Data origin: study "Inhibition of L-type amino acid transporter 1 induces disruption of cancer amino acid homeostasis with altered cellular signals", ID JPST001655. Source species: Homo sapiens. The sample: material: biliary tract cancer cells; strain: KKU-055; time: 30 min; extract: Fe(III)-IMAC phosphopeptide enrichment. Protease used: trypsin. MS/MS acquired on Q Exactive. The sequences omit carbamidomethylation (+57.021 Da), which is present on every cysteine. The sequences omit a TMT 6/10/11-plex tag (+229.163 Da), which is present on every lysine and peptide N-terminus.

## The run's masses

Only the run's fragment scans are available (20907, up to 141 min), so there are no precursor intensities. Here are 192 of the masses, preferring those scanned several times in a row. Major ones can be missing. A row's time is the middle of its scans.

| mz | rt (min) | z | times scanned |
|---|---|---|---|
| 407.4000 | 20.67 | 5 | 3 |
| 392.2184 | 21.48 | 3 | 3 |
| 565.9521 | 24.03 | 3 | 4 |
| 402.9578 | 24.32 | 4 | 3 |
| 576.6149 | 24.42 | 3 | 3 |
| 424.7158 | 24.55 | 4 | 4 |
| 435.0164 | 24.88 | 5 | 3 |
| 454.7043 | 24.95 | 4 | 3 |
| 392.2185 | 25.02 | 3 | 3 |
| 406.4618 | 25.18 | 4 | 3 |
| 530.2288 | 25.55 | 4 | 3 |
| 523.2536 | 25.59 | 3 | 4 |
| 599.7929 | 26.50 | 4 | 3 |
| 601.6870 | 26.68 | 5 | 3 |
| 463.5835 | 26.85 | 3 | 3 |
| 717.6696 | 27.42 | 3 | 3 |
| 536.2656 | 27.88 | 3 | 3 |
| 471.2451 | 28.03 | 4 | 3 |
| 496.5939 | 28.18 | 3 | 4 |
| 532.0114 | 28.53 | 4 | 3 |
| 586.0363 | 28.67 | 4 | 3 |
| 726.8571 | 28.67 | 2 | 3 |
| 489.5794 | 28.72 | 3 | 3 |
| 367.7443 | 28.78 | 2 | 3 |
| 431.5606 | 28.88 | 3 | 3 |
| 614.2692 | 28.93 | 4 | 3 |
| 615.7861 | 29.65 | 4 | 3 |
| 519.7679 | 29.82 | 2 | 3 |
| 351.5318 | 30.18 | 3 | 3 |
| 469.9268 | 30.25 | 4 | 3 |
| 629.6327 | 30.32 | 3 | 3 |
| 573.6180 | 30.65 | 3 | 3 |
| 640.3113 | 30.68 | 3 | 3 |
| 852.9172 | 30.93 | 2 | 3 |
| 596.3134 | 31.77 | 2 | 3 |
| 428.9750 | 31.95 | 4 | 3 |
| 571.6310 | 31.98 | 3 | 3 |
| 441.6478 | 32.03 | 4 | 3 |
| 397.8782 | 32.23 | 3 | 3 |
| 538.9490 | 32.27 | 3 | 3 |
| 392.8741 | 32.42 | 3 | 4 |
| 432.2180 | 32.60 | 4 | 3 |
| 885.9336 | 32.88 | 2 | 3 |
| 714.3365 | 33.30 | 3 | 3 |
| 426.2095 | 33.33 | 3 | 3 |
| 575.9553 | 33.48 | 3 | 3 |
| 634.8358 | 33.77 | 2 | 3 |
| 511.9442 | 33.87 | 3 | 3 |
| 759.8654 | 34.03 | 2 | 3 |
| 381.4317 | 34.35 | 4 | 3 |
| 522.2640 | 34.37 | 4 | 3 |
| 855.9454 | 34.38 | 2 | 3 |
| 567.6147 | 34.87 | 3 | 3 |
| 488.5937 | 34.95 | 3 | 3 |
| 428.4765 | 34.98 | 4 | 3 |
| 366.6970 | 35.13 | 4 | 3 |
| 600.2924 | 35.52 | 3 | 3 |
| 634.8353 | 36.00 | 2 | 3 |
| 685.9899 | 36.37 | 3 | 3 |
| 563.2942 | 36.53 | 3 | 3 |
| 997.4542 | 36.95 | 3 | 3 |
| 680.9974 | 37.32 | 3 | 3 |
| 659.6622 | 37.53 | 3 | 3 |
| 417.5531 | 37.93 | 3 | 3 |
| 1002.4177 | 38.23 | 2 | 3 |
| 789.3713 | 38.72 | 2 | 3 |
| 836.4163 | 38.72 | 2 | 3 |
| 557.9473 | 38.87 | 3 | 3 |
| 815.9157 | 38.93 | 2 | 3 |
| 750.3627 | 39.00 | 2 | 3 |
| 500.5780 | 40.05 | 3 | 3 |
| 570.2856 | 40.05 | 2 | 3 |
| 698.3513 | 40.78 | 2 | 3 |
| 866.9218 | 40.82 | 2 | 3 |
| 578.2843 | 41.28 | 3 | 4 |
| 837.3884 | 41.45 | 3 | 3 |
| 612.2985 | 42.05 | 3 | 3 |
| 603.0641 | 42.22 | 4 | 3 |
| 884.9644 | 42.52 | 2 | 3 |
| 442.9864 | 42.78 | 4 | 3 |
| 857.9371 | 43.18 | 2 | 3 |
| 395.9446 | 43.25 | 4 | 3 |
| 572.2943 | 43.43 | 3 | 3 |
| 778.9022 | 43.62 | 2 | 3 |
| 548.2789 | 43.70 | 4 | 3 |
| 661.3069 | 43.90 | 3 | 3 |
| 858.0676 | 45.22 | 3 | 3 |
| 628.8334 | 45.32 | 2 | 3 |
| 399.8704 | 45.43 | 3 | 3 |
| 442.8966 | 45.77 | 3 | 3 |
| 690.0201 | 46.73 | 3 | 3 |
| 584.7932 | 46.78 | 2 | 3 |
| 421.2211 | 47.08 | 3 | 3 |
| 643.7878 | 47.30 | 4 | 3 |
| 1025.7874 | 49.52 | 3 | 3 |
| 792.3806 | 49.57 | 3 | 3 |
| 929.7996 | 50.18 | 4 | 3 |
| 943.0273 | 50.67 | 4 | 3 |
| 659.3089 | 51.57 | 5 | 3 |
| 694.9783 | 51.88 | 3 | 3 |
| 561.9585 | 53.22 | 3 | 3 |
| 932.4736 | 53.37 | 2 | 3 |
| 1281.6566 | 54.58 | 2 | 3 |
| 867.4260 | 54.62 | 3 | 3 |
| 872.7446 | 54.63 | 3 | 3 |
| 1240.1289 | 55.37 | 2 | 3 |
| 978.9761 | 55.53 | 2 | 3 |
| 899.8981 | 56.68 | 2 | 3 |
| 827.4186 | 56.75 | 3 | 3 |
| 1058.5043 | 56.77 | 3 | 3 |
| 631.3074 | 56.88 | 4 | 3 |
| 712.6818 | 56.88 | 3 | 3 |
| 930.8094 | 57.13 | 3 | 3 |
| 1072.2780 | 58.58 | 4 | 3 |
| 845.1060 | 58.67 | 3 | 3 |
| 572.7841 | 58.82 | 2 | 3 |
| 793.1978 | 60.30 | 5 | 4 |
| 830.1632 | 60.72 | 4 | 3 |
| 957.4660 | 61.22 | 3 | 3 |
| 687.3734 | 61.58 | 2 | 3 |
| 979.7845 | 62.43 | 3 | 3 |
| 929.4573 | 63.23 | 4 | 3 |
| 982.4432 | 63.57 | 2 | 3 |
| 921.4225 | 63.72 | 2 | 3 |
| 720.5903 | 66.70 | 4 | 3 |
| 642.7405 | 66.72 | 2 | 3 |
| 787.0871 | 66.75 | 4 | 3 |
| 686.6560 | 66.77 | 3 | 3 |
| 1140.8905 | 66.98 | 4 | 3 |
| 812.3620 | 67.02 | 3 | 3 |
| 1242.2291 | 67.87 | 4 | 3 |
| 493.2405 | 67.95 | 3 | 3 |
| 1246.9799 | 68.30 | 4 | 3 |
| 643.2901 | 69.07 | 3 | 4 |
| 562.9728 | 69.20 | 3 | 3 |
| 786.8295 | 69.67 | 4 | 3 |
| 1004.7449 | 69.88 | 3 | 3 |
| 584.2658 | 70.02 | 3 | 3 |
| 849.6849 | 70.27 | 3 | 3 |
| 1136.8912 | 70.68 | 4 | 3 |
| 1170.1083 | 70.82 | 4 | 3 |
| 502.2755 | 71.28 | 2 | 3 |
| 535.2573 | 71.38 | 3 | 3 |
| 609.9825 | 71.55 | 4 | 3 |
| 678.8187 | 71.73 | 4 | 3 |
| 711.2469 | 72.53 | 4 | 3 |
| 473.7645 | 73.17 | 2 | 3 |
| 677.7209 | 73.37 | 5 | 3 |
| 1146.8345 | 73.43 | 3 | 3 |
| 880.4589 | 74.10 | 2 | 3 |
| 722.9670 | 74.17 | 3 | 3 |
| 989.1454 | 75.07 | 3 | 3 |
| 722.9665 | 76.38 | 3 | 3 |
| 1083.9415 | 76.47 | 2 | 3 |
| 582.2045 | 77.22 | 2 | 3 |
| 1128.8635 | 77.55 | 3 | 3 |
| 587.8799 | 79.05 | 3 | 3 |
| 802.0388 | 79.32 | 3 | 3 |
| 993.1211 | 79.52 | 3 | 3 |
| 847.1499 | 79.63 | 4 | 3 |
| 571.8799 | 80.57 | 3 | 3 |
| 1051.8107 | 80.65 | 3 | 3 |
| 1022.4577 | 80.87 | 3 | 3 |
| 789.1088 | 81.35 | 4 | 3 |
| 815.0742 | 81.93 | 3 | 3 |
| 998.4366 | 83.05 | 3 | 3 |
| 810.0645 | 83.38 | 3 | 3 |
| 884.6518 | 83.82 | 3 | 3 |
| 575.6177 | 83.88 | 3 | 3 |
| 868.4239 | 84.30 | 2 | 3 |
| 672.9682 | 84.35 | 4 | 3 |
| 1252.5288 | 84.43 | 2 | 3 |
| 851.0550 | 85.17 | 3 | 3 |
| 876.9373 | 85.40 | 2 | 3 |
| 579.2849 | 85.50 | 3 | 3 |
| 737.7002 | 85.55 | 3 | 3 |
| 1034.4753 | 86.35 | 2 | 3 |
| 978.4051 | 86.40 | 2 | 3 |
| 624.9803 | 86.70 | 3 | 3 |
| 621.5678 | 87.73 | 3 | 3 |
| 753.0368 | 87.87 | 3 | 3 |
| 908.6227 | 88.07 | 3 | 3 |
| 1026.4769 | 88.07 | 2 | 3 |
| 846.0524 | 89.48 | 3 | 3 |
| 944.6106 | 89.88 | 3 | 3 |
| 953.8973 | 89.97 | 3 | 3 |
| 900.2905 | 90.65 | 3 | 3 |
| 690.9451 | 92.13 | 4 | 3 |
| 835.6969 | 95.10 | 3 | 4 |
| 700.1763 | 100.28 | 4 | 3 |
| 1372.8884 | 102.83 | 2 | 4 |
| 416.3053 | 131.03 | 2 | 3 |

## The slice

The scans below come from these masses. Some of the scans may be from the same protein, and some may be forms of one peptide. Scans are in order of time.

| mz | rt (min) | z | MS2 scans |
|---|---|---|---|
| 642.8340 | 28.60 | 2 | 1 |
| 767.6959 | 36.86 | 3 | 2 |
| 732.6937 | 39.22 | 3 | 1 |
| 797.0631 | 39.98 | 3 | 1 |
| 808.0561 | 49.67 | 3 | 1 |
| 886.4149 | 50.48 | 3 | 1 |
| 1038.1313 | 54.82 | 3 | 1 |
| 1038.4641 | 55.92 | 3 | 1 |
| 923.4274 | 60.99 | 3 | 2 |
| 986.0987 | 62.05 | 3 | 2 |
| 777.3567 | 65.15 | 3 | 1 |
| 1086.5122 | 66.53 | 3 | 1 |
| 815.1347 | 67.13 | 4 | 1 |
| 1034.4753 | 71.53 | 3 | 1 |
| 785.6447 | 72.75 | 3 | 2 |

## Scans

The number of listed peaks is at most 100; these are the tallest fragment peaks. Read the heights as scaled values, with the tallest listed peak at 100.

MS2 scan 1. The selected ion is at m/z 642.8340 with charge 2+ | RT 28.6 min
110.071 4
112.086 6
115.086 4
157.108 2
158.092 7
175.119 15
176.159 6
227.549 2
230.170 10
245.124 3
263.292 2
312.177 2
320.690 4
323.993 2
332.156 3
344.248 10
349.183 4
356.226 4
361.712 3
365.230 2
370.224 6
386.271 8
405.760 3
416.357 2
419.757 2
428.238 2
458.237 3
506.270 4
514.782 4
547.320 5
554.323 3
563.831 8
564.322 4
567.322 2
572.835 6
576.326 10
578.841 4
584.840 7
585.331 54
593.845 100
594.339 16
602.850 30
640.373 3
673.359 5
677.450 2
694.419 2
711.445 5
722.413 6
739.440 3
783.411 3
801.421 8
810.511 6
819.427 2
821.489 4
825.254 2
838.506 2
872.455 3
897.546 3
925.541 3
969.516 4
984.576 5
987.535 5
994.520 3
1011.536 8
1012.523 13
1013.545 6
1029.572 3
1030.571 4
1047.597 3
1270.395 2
Leading candidate: RQGS(+79.97)VVSSR
Posterior probability: 98%
What each peak is: 175.119 y1 | 349.183 y3 | 547.320 y5 | 386.271 b1 | 157.108 y1-H2O | 158.092 y1-NH3 | 245.124 y2-NH3 | 332.156 y3-NH3 | 673.359 y7-H3PO4 | 801.421 y8-H3PO4 | 554.323 b3-NH3 | 640.373 b4-H3PO4 | 320.690 b4-H3PO4 2+ | 739.440 b5-H3PO4 | 370.224 b5-H3PO4 2+ | 838.506 b6-H3PO4 | 419.757 b6-H3PO4 2+ | 925.541 b7-H3PO4 | 593.845 p-H3PO4 2+ | 112.086 immonium R-NH3 | 230.170 tag ion

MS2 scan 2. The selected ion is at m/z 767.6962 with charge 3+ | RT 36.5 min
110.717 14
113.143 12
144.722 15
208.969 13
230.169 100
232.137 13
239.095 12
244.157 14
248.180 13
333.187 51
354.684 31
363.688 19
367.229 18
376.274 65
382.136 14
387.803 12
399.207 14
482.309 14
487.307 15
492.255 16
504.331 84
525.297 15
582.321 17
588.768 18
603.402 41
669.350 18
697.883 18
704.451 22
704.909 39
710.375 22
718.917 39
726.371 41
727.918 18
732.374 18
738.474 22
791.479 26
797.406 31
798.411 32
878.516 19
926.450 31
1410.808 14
Leading candidate: HSAGSGAEES(+79.97)NSSSTVQK
Posterior probability: 60%
Alternatives: HSAGSGAEESNS(+79.97)SSTVQK (35%)
Localization is not certain.
What each peak is (top candidate): 376.274 y1 | 504.331 y2 | 603.402 y3 | 704.451 y4 | 791.479 y5 | 878.516 y6 | 367.229 b1 | 525.297 b3 | 582.321 b4 | 669.350 b5 | 726.371 b6 | 363.688 b6 2+ | 797.406 b7 | 399.207 b7 2+ | 926.450 b8 | 487.307 y2-NH3 | 244.157 y2-NH3 2+ | 354.684 b6-H2O 2+ | 230.169 tag ion | 798.411 b7 13C

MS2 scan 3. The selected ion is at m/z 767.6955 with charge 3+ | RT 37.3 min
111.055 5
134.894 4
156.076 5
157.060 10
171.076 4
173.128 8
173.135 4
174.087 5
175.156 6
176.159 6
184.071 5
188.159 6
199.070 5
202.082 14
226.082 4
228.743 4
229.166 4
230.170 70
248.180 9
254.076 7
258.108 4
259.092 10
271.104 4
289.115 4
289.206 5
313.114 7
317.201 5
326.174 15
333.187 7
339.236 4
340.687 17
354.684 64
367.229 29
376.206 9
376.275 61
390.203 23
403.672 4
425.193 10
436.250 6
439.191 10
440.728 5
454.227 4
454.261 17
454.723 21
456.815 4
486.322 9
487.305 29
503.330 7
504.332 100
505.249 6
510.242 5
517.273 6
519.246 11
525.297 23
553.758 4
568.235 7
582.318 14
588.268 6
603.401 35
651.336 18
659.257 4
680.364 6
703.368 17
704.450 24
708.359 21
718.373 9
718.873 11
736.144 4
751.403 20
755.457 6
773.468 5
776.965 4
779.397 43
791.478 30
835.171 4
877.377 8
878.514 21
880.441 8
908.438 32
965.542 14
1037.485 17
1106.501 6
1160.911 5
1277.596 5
Leading candidate: HSAGS(+79.97)GAEESNSSSTVQK
Posterior probability: 99%
What each peak is: 376.275 y1 | 504.332 y2 | 603.401 y3 | 704.450 y4 | 791.478 y5 | 878.514 y6 | 965.542 y7 | 367.229 b1 | 454.261 b2 | 525.297 b3 | 582.318 b4 | 403.672 b6 2+ | 877.377 b7 | 439.191 b7 2+ | 568.235 b9 2+ | 486.322 y2-H2O | 487.305 y2-NH3 | 773.468 y5-H2O | 436.250 b2-H2O | 651.336 b5-H3PO4 | 326.174 b5-H3PO4 2+ | 708.359 b6-H3PO4 | 354.684 b6-H3PO4 2+ | 779.397 b7-H3PO4 | 390.203 b7-H3PO4 2+ | 908.438 b8-H3PO4 | 454.723 b8-H3PO4 2+ | 1037.485 b9-H3PO4 | 519.246 b9-H3PO4 2+ | 339.236 a1 | 174.087 SN-CO internal | 184.071 SN-H2O internal | 202.082 SN internal | 258.108 GAE internal | 259.092 EE internal | 271.104 SNS-H2O internal | 289.115 SNS internal | 230.170 tag ion

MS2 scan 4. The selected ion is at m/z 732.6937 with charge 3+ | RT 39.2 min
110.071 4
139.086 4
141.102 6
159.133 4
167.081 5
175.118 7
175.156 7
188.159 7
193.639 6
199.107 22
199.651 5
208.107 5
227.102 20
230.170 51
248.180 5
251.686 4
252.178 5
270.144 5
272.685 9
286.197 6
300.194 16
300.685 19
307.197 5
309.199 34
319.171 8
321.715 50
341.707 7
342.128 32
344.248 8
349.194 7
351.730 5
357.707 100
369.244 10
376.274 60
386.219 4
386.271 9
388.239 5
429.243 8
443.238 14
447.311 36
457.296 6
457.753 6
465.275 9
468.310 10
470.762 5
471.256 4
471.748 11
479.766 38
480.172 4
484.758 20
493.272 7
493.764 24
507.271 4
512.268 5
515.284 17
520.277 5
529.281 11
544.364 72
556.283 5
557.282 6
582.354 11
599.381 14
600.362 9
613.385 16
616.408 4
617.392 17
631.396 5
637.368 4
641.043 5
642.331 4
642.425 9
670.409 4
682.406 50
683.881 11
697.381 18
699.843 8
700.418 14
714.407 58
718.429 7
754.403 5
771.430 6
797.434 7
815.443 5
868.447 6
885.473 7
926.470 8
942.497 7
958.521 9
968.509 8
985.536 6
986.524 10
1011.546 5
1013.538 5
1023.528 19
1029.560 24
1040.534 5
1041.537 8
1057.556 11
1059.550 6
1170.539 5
Leading candidate: RVNN(+0.98)GNT(+79.97)APEDSSPAK
Posterior probability: 85%
What each peak is: 376.274 y1 | 447.311 y2 | 544.364 y3 | 272.685 y3 2+ | 631.396 y4 | 718.429 y5 | 1059.550 y8 | 386.271 b1 | 193.639 b1 2+ | 599.381 b3 | 300.194 b3 2+ | 714.407 b4 | 357.707 b4 2+ | 771.430 b5 | 386.219 b5 2+ | 885.473 b6 | 443.238 b6 2+ | 613.385 y4-H2O | 307.197 y4-H2O 2+ | 700.418 y5-H2O | 815.443 y6-H2O | 1041.537 y8-H2O | 557.282 y9-NH3 2+ | 468.310 b2-NH3 | 582.354 b3-NH3 | 697.381 b4-NH3 | 349.194 b4-NH3 2+ | 754.403 b5-NH3 | 868.447 b6-NH3 | 968.509 b7-H3PO4 | 484.758 b7-H3PO4 2+ | 520.277 b8-H3PO4 2+ | 199.107 PE-CO internal | 227.102 PE internal | 342.128 PED internal | 230.170 tag ion

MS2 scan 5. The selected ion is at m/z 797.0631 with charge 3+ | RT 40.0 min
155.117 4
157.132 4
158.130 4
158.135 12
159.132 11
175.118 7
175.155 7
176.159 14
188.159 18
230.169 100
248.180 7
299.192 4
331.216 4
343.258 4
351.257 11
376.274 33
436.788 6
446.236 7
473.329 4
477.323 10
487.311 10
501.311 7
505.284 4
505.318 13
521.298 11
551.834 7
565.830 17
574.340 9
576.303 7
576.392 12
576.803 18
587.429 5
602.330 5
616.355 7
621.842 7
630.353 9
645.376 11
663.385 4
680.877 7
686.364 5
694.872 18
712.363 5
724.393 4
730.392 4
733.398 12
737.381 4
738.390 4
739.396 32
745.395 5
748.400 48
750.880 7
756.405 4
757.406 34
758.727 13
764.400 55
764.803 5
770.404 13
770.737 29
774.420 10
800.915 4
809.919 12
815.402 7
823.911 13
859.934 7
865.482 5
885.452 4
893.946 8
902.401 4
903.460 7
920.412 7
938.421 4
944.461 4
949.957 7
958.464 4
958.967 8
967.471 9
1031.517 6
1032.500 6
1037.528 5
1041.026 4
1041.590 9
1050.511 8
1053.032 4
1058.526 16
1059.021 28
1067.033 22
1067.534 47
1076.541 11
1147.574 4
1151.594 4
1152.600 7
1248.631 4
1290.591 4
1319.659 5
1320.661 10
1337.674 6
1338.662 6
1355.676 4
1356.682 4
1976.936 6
Leading candidate: KREEEEEEEAS(+79.97)EK
Posterior probability: 99%
What each peak is: 376.274 y1 | 505.318 y2 | 587.429 b1 | 436.788 b3 2+ | 501.311 b4 2+ | 565.830 b5 2+ | 630.353 b6 2+ | 694.872 b7 2+ | 823.911 b9 2+ | 487.311 y2-H2O | 574.340 y3-H3PO4 | 645.376 y4-H3PO4 | 774.420 y5-H3PO4 | 903.460 y6-H3PO4 | 1032.500 y7-H3PO4 | 1290.591 y9-H3PO4 | 621.842 b6-NH3 2+ | 686.364 b7-NH3 2+ | 750.880 b8-NH3 2+ | 815.402 b9-NH3 2+ | 893.946 b11-H3PO4 2+ | 958.464 b12-H3PO4 2+ | 764.400 p-H3PO4 3+ | 230.169 tag ion | 958.967 b12-H3PO4 2+ 13C

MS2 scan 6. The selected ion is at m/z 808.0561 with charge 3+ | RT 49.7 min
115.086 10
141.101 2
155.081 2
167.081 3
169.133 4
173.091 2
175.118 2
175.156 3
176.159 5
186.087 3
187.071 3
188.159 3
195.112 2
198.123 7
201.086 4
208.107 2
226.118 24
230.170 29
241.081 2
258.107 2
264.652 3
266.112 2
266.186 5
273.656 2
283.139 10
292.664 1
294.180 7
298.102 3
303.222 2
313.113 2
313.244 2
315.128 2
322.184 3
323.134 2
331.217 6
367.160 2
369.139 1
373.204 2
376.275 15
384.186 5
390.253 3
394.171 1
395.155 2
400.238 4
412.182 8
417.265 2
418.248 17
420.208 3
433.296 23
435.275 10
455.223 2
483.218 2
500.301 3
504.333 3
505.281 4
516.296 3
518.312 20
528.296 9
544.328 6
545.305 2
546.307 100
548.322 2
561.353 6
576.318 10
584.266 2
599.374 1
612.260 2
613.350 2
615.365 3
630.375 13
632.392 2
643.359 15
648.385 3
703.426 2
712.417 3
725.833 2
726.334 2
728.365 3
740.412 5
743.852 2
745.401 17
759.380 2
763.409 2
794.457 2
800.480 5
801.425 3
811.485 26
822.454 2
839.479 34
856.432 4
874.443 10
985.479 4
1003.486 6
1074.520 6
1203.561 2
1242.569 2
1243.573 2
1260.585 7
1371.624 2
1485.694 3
Leading candidate: TSQPPVPQGEAEEDS(+79.97)QGK
Posterior probability: 99%
What each peak is: 376.275 y1 | 433.296 y2 | 561.353 y3 | 331.217 b1 | 418.248 b2 | 546.307 b3 | 643.359 b4 | 740.412 b5 | 839.479 b6 | 544.328 y3-NH3 | 630.375 y4-H3PO4 | 745.401 y5-H3PO4 | 373.204 y5-H3PO4 2+ | 874.443 y6-H3PO4 | 1003.486 y7-H3PO4 | 1074.520 y8-H3PO4 | 1203.561 y9-H3PO4 | 1260.585 y10-H3PO4 | 1485.694 y12-H3PO4 | 400.238 b2-H2O | 528.296 b3-H2O | 822.454 b6-NH3 | 303.222 a1 | 390.253 a2 | 518.312 a3 | 615.365 a4 | 712.417 a5 | 811.485 a6 | 173.091 EA-CO internal | 186.087 QG internal | 187.071 GE internal | 195.112 PP internal | 198.123 QP-CO internal | 201.086 EA internal | 226.118 QP internal | 258.107 GEA internal | 283.139 PQG internal | 294.180 PPV internal | 315.128 QGE internal | 412.182 PQGE internal | 483.218 PQGEA internal | 612.260 PQGEAE internal | 230.170 tag ion

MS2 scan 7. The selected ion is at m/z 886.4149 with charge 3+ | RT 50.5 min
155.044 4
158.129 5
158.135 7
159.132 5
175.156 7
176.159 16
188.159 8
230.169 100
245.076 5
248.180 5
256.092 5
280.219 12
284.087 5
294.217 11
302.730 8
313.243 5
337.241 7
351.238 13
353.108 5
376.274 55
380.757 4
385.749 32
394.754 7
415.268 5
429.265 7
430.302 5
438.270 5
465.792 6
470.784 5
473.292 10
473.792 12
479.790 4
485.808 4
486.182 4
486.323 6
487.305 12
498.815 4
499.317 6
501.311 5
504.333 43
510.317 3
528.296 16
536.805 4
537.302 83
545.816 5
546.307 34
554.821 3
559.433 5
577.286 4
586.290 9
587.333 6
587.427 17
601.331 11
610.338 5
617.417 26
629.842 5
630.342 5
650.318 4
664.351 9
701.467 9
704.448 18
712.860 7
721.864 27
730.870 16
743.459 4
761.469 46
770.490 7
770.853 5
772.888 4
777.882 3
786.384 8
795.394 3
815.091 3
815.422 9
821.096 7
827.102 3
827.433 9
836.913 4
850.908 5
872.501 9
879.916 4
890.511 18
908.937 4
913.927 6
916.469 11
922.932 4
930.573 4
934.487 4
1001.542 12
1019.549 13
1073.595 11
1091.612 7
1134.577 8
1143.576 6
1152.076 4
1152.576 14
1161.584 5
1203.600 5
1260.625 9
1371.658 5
Leading candidate: KNS(+79.97)STDQGS(+79.97)DEEGSLQK
Posterior probability: 65%
Alternatives: KNSS(+79.97)TDQGS(+79.97)DEEGSLQK (15%); KNSST(+79.97)DQGS(+79.97)DEEGSLQK (15%)
Localization is not certain.
What each peak is (top candidate): 376.274 y1 | 504.333 y2 | 617.417 y3 | 704.448 y4 | 761.469 y5 | 890.511 y6 | 1019.549 y7 | 1134.577 y8 | 587.427 b1 | 294.217 b1 2+ | 701.467 b2 | 351.238 b2 2+ | 586.290 b6 2+ | 650.318 b7 2+ | 486.323 y2-H2O | 487.305 y2-NH3 | 743.459 y5-H2O | 872.501 y6-H2O | 1001.542 y7-H2O | 1203.600 y9-H3PO4 | 1260.625 y10-H3PO4 | 770.490 b3-H3PO4 | 385.749 b3-H3PO4 2+ | 429.265 b4-H3PO4 2+ | 479.790 b5-H3PO4 2+ | 1073.595 b6-H3PO4 | 537.302 b6-H3PO4 2+ | 577.286 b6-H2O 2+ | 601.331 b7-H3PO4 2+ | 629.842 b8-H3PO4 2+ | 770.853 b10-H3PO4 2+ | 559.433 a1 | 245.076 DE internal | 230.169 tag ion | 630.342 b8-H3PO4 2+ 13C

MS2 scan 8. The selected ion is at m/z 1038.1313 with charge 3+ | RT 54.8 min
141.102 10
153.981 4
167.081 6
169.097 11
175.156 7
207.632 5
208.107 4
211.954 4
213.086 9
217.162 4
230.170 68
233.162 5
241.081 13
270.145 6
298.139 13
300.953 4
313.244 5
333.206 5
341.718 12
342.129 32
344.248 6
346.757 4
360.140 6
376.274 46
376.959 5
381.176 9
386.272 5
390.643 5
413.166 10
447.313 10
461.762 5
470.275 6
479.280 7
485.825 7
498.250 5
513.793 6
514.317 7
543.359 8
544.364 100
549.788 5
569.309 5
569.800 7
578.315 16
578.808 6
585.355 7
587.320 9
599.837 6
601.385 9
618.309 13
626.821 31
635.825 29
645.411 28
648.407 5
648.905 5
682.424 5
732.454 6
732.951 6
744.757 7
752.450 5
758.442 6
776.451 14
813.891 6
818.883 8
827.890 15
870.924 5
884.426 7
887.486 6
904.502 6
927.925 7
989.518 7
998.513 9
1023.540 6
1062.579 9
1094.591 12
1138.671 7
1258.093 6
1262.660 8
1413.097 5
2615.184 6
Leading candidate: RRAS(+79.97)WASENGET(+79.97)DAEGTQMTPAK selected as M+1
Posterior probability: 65%
Alternatives: RRASWAS(+79.97)EN(+0.98)GET(+79.97)DAEGTQMTPAK (30%)
What each peak is (top candidate): 376.274 y1 | 447.313 y2 | 544.364 y3 | 645.411 y4 | 776.451 y5 | 904.502 y6 | 1062.579 y8 | 1262.660 y10 | 386.272 b1 | 758.442 y5-H2O | 887.486 y6-NH3 | 682.424 b4-H3PO4 | 341.718 b4-H3PO4 2+ | 470.275 b6-H3PO4 2+ | 513.793 b7-H3PO4 2+ | 578.315 b8-H3PO4 2+ | 270.145 TPA internal | 230.170 tag ion

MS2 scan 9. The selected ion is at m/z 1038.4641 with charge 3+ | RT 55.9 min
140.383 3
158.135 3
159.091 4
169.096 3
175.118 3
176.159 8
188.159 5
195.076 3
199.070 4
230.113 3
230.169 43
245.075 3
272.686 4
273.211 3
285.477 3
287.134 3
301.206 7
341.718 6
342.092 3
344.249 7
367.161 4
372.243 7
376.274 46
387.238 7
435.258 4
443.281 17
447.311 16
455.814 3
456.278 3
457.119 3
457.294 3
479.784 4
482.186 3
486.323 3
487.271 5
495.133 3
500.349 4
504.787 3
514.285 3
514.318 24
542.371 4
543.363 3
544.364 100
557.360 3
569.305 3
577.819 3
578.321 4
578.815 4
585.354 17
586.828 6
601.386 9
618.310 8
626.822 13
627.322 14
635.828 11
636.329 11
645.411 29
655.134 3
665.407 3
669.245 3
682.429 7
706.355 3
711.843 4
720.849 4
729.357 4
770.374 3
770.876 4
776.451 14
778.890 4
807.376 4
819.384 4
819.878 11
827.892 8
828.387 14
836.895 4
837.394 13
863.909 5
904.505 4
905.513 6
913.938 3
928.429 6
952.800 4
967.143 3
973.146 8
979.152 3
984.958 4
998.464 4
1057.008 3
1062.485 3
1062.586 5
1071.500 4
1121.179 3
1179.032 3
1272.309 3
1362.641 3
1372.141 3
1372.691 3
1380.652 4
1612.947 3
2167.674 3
Leading candidate: RRAS(+79.97)WASENGETDAEGT(+79.97)QMTPAK selected as M+2
Posterior probability: 60%
Alternatives: RRAS(+79.97)WASENGET(+79.97)DAEGTQMTPAK selected as M+2 (20%)
Localization is not certain.
What each peak is (top candidate): 376.274 y1 | 447.311 y2 | 544.364 y3 | 272.686 y3 2+ | 645.411 y4 | 776.451 y5 | 904.505 y6 | 542.371 b2 | 682.429 b4-H3PO4 | 341.718 b4-H3PO4 2+ | 778.890 b12-H3PO4 2+ | 159.091 immonium W | 230.169 tag ion | 905.513 y6 13C

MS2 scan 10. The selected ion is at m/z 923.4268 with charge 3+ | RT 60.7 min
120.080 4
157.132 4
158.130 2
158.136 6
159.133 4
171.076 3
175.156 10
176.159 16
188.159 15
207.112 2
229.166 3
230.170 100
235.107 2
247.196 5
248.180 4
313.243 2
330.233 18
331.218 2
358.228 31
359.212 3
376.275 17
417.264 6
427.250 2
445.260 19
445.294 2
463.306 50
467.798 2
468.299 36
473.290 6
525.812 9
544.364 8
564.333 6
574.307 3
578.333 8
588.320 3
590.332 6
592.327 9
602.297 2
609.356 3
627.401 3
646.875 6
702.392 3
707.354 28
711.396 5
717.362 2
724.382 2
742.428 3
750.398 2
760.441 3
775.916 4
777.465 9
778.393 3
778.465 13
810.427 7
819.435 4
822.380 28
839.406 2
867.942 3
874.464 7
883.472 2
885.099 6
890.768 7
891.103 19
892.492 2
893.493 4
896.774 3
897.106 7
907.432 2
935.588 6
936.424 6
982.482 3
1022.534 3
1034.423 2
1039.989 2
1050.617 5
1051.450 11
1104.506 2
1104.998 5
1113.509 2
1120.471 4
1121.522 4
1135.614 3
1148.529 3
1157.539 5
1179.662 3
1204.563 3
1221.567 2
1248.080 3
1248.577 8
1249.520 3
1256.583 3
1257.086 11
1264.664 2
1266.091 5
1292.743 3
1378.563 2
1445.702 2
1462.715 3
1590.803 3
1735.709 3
Leading candidate: QSFDDNDS(+79.97)EELEDKDSK
Posterior probability: 99%
What each peak is: 376.275 y1 | 463.306 y2 | 578.333 y3 | 935.588 y4 | 468.299 y4 2+ | 1050.617 y5 | 525.812 y5 2+ | 1179.662 y6 | 590.332 y6 2+ | 1292.743 y7 | 646.875 y7 2+ | 711.396 y8 2+ | 775.916 y9 2+ | 358.228 b1 | 445.260 b2 | 592.327 b3 | 707.354 b4 | 822.380 b5 | 936.424 b6 | 1051.450 b7 | 445.294 y2-H2O | 702.392 y8-H2O 2+ | 810.427 y10-H3PO4 2+ | 867.942 y11-H3PO4 2+ | 982.482 y13-H3PO4 2+ | 1039.989 y14-H3PO4 2+ | 427.250 b2-H2O | 1034.423 b7-NH3 | 1120.471 b8-H3PO4 | 1249.520 b9-H3PO4 | 1378.563 b10-H3PO4 | 1735.709 b13-H3PO4 | 1104.506 b15-H3PO4 2+ | 330.233 a1 | 417.264 a2 | 564.333 a3 | 890.768 p-H3PO4 3+ | 207.112 SF-CO internal | 235.107 SF internal | 473.290 DK internal | 588.320 DKD internal | 717.362 EDKD internal | 120.080 immonium F | 230.170 tag ion | 891.103 p-H3PO4 3+ 13C

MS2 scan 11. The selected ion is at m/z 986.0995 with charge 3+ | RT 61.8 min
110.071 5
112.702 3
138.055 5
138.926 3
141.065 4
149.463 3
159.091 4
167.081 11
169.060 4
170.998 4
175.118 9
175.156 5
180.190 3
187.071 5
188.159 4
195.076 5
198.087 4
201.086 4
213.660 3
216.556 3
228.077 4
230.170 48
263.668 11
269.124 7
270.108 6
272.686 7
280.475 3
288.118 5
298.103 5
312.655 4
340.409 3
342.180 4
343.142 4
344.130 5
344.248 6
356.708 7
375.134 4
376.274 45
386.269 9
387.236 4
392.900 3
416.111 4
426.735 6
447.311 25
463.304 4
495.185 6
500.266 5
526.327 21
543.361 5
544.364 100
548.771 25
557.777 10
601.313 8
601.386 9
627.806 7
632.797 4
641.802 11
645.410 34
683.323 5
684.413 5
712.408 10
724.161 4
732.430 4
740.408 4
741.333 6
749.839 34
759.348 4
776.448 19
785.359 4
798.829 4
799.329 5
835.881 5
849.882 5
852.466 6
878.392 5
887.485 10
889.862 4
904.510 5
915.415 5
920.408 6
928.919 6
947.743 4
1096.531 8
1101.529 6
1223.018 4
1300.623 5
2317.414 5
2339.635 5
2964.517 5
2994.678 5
Leading candidate: RAS(+79.97)WASEN(+0.98)GETDAEGT(+79.97)QMTPAK
Posterior probability: 85%
What each peak is: 376.274 y1 | 447.311 y2 | 544.364 y3 | 272.686 y3 2+ | 645.410 y4 | 776.448 y5 | 904.510 y6 | 386.269 b1 | 312.655 b3 2+ | 887.485 y6-NH3 | 526.327 b3-H3PO4 | 263.668 b3-H3PO4 2+ | 712.408 b4-H3PO4 | 356.708 b4-H3PO4 2+ | 500.266 b7-H3PO4 2+ | 557.777 b8-H3PO4 2+ | 798.829 b12-H2O 2+ | 169.060 GE-H2O internal | 187.071 GE internal | 201.086 AE internal | 270.108 ASE-H2O internal | 288.118 ASE internal | 159.091 immonium W | 230.170 tag ion | 799.329 b12-H2O 2+ 13C

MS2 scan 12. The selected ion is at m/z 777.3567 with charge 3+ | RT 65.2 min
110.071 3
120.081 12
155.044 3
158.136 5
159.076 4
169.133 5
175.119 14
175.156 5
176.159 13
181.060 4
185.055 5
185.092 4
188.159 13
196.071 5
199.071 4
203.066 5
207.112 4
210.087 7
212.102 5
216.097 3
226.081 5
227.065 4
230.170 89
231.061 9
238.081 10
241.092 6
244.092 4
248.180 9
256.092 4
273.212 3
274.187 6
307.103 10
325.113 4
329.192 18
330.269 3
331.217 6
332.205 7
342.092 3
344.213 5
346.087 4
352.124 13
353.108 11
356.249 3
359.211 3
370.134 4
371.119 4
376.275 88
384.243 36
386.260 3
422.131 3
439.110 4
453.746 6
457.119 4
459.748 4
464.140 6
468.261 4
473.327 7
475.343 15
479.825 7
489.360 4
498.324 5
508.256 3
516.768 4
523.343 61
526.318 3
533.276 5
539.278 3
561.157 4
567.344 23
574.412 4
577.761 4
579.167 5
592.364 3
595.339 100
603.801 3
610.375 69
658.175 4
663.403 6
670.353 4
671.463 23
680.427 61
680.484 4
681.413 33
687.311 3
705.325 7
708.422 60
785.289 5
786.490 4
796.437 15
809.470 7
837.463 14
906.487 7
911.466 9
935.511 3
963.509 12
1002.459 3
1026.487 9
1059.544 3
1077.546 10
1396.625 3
Leading candidate: PGPNIES(+79.97)GNEDDDASFK
Posterior probability: 99%
What each peak is: 376.275 y1 | 523.343 y2 | 610.375 y3 | 681.413 y4 | 796.437 y5 | 911.466 y6 | 1026.487 y7 | 384.243 b2 | 595.339 b4 | 708.422 b5 | 837.463 b6 | 592.364 y3-H2O | 663.403 y4-H2O | 332.205 y4-H2O 2+ | 906.487 b7-H3PO4 | 963.509 b8-H3PO4 | 1077.546 b9-H3PO4 | 356.249 a2 | 567.344 a4 | 680.427 a5 | 809.470 a6 | 159.076 AS internal | 203.066 DD-CO internal | 212.102 PN internal | 216.097 NE-CO internal | 226.081 NE-H2O internal | 231.061 DD internal | 244.092 NE internal | 346.087 DDD internal | 120.081 immonium F | 230.170 tag ion

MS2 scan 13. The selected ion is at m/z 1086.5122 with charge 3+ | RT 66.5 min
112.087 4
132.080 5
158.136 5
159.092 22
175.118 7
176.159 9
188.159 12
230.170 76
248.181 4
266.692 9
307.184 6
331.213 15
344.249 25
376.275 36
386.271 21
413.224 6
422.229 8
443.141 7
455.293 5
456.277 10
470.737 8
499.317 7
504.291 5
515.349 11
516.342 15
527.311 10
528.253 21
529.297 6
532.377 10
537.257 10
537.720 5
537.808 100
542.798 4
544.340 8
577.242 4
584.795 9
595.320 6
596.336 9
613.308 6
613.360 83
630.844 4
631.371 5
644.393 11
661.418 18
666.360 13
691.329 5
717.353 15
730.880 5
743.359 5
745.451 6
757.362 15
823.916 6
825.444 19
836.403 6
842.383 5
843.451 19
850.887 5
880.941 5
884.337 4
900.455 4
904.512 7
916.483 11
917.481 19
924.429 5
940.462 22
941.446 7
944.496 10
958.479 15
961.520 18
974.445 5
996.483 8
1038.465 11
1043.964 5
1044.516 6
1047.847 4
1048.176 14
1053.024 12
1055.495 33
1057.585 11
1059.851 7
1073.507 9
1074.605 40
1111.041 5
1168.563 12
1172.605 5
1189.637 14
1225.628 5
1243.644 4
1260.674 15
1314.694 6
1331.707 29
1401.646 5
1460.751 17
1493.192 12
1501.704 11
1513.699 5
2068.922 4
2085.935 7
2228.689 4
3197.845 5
Leading candidate: RSAS(+79.97)PDDDLGSSNWEAADLGNEERK
Posterior probability: 99%
What each peak is: 376.275 y1 | 532.377 y2 | 266.692 y2 2+ | 661.418 y3 | 331.213 y3 2+ | 904.512 y5 | 961.520 y6 | 1074.605 y7 | 537.808 y7 2+ | 1189.637 y8 | 595.320 y8 2+ | 1260.674 y9 | 630.844 y9 2+ | 1331.707 y10 | 666.360 y10 2+ | 1460.751 y11 | 730.880 y11 2+ | 823.916 y12 2+ | 880.941 y13 2+ | 996.483 y16 2+ | 1053.024 y17 2+ | 386.271 b1 | 544.340 b3 | 577.242 b8 2+ | 515.349 y2-NH3 | 644.393 y3-NH3 | 944.496 y6-NH3 | 1057.585 y7-NH3 | 529.297 y7-NH3 2+ | 1172.605 y8-NH3 | 1243.644 y9-NH3 | 1314.694 y10-NH3 | 1044.516 y17-NH3 2+ | 455.293 b2-H2O | 456.277 b2-NH3 | 527.311 b3-NH3 | 613.360 b4-H3PO4 | 307.184 b4-H3PO4 2+ | 825.444 b6-H3PO4 | 413.224 b6-H3PO4 2+ | 940.462 b7-H3PO4 | 470.737 b7-H3PO4 2+ | 1055.495 b8-H3PO4 | 528.253 b8-H3PO4 2+ | 584.795 b9-H3PO4 2+ | 613.308 b10-H3PO4 2+ | 1513.699 b13-H3PO4 | 757.362 b13-H3PO4 2+ | 2085.935 b18-H3PO4 | 516.342 a3 | 443.141 PDDD internal | 112.087 immonium R-NH3 | 159.092 immonium W | 230.170 tag ion

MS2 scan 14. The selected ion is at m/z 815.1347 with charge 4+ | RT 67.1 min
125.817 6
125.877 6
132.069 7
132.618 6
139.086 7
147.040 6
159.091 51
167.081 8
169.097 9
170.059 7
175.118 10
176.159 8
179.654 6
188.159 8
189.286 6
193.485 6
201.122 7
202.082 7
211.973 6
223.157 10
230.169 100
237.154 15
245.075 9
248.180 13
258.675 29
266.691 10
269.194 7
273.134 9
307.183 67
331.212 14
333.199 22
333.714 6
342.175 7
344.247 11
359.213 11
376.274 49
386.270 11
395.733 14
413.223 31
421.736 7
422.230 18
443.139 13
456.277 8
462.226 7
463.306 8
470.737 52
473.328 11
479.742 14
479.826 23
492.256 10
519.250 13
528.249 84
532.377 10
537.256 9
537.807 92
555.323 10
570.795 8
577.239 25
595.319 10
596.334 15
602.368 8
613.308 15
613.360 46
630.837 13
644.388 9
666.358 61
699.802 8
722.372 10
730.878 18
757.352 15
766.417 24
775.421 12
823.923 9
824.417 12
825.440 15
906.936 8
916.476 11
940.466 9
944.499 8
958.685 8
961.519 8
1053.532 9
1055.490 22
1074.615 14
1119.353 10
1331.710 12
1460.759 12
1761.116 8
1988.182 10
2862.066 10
The same neutral mass as scan 13, in a different charge state. Shared peaks include scan 13's y7 2+, y8 2+, y9 2+, y10, y10 2+, y11, y11 2+ and y12 2+.
Leading candidate: RSAS(+79.97)PDDDLGSSNWEAADLGNEERK
Posterior probability: 99%
What each peak is: 376.274 y1 | 532.377 y2 | 266.691 y2 2+ | 331.212 y3 2+ | 395.733 y4 2+ | 961.519 y6 | 1074.615 y7 | 537.807 y7 2+ | 595.319 y8 2+ | 630.837 y9 2+ | 1331.710 y10 | 666.358 y10 2+ | 1460.759 y11 | 730.878 y11 2+ | 823.923 y12 2+ | 386.270 b1 | 237.154 b2 2+ | 577.239 b8 2+ | 644.388 y3-NH3 | 944.499 y6-NH3 | 722.372 y11-NH3 2+ | 456.277 b2-NH3 | 613.360 b4-H3PO4 | 307.183 b4-H3PO4 2+ | 825.440 b6-H3PO4 | 413.223 b6-H3PO4 2+ | 940.466 b7-H3PO4 | 470.737 b7-H3PO4 2+ | 1055.490 b8-H3PO4 | 528.249 b8-H3PO4 2+ | 613.308 b10-H3PO4 2+ | 757.352 b13-H3PO4 2+ | 202.082 SN internal | 443.139 PDDD internal | 159.091 immonium W | 230.169 tag ion

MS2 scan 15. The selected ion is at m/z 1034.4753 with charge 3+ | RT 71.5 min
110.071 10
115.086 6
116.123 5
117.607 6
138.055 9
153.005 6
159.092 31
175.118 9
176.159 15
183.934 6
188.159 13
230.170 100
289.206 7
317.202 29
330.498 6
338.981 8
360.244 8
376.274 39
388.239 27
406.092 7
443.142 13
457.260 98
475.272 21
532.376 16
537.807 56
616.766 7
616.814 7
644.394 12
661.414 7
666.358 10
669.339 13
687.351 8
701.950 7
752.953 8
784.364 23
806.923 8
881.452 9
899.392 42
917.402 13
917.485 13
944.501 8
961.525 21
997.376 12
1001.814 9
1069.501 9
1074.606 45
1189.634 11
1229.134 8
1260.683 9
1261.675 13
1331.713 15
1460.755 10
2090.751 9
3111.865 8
Compared with scan 14, this peptide measures about 156.11 Da lighter. Recurring here: that scan's y1, y2, y6, y7, y7 2+, y10, y10 2+ and y11.
Leading candidate: SAS(+79.97)PDDDLGSSNWEAADLGNEERK
Posterior probability: 95%
What each peak is: 376.274 y1 | 532.376 y2 | 661.414 y3 | 961.525 y6 | 1074.606 y7 | 537.807 y7 2+ | 1189.634 y8 | 1260.683 y9 | 1331.713 y10 | 666.358 y10 2+ | 1460.755 y11 | 317.202 b1 | 388.239 b2 | 997.376 b7 | 644.394 y3-NH3 | 944.501 y6-NH3 | 457.260 b3-H3PO4 | 669.339 b5-H3PO4 | 784.364 b6-H3PO4 | 899.392 b7-H3PO4 | 1069.501 b9-H3PO4 | 289.206 a1 | 360.244 a2 | 1001.814 p-H3PO4 3+ | 443.142 PDDD internal | 159.092 immonium W | 230.170 tag ion

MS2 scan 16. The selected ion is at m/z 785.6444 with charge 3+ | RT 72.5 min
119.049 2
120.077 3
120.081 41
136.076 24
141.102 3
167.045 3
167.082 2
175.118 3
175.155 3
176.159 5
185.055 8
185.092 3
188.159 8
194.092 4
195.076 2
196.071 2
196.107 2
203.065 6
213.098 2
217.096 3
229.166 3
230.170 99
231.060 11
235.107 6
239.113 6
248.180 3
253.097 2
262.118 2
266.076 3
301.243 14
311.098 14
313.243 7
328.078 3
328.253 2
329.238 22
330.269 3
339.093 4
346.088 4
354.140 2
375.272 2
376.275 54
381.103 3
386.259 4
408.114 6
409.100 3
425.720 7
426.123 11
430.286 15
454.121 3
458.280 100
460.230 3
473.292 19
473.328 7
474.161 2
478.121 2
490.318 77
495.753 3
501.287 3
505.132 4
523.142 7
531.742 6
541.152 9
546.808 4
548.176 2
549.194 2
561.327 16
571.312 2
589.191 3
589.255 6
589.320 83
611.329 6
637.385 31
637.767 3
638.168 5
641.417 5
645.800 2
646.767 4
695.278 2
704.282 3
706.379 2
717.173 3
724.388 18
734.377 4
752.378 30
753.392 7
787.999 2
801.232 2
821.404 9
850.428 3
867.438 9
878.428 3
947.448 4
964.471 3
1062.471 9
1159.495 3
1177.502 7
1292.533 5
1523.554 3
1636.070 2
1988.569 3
Leading candidate: VEMYS(+79.97)GS(+79.97)DDDDDFNK
Posterior probability: 99%
What each peak is: 376.275 y1 | 490.318 y2 | 637.385 y3 | 867.438 y5 | 329.238 b1 | 458.280 b2 | 589.320 b3 | 752.378 b4 | 473.292 y2-NH3 | 571.312 b3-H2O | 734.377 b4-H2O | 821.404 b5-H3PO4 | 878.428 b6-H3PO4 | 301.243 a1 | 430.286 a2 | 561.327 a3 | 724.388 a4 | 203.065 DD-CO internal | 231.060 DD internal | 262.118 FN internal | 346.088 DDD internal | 120.081 immonium F | 136.076 immonium Y | 230.170 tag ion

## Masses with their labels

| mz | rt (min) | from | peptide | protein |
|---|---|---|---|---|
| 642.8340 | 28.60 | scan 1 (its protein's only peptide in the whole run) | RQGS(+79.97)VVSSR | FRMD8 (rests on one peptide) |
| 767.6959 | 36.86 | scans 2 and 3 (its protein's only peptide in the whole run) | HSAGS(+79.97)GAEESNSSSTVQK | C1orf174 (rests on one peptide) |
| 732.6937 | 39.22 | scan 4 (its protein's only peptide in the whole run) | RVNN(+0.98)GNT(+79.97)APEDSSPAK | PARP2 (rests on one peptide) |
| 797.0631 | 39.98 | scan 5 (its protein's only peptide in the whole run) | KREEEEEEEAS(+79.97)EK | DHX16 (rests on one peptide) |
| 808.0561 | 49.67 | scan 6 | TSQPPVPQGEAEEDS(+79.97)QGK | GTF3C1 |
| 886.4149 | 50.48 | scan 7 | KNS(+79.97)STDQGS(+79.97)DEEGSLQK (site uncertain) | GTF3C1 |
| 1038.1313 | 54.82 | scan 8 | RRAS(+79.97)WASENGET(+79.97)DAEGTQMTPAK selected as M+1 (modification uncertain) | GTF3C1 |
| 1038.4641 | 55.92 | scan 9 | RRAS(+79.97)WASENGETDAEGT(+79.97)QMTPAK selected as M+2 (uncertain) | GTF3C1, if the peptide is right |
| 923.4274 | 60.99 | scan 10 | QSFDDNDS(+79.97)EELEDKDSK | EIF5B |
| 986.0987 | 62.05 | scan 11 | RAS(+79.97)WASEN(+0.98)GETDAEGT(+79.97)QMTPAK | GTF3C1 |
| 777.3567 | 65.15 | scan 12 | PGPNIES(+79.97)GNEDDDASFK | EIF5B |
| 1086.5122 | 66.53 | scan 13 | RSAS(+79.97)PDDDLGSSNWEAADLGNEERK | SMAP |
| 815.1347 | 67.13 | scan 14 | RSAS(+79.97)PDDDLGSSNWEAADLGNEERK | SMAP |
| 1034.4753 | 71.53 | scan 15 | SAS(+79.97)PDDDLGSSNWEAADLGNEERK | SMAP |
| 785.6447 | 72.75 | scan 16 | VEMYS(+79.97)GS(+79.97)DDDDDFNK | EIF5B |

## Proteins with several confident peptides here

- Scans 6, 7, 8 and 11: 4 peptides of General transcription factor 3C polypeptide 1 (GTF3C1, Q12789). These scans cover residues 725-742, 1060-1076 and 1862-1884 of its 2109 residues. Scan 9 may belong here too.
- Scans 10, 12 and 16: 3 peptides of Eukaryotic translation initiation factor 5B (EIF5B, O60841). These scans cover residues 106-122, 131-145 and 208-224 of its 1220 residues.
- Scans 13, 14 and 15: 2 peptides of Small acidic protein (SMAP, O00193). These scans cover residues 14-38 of its 183 residues.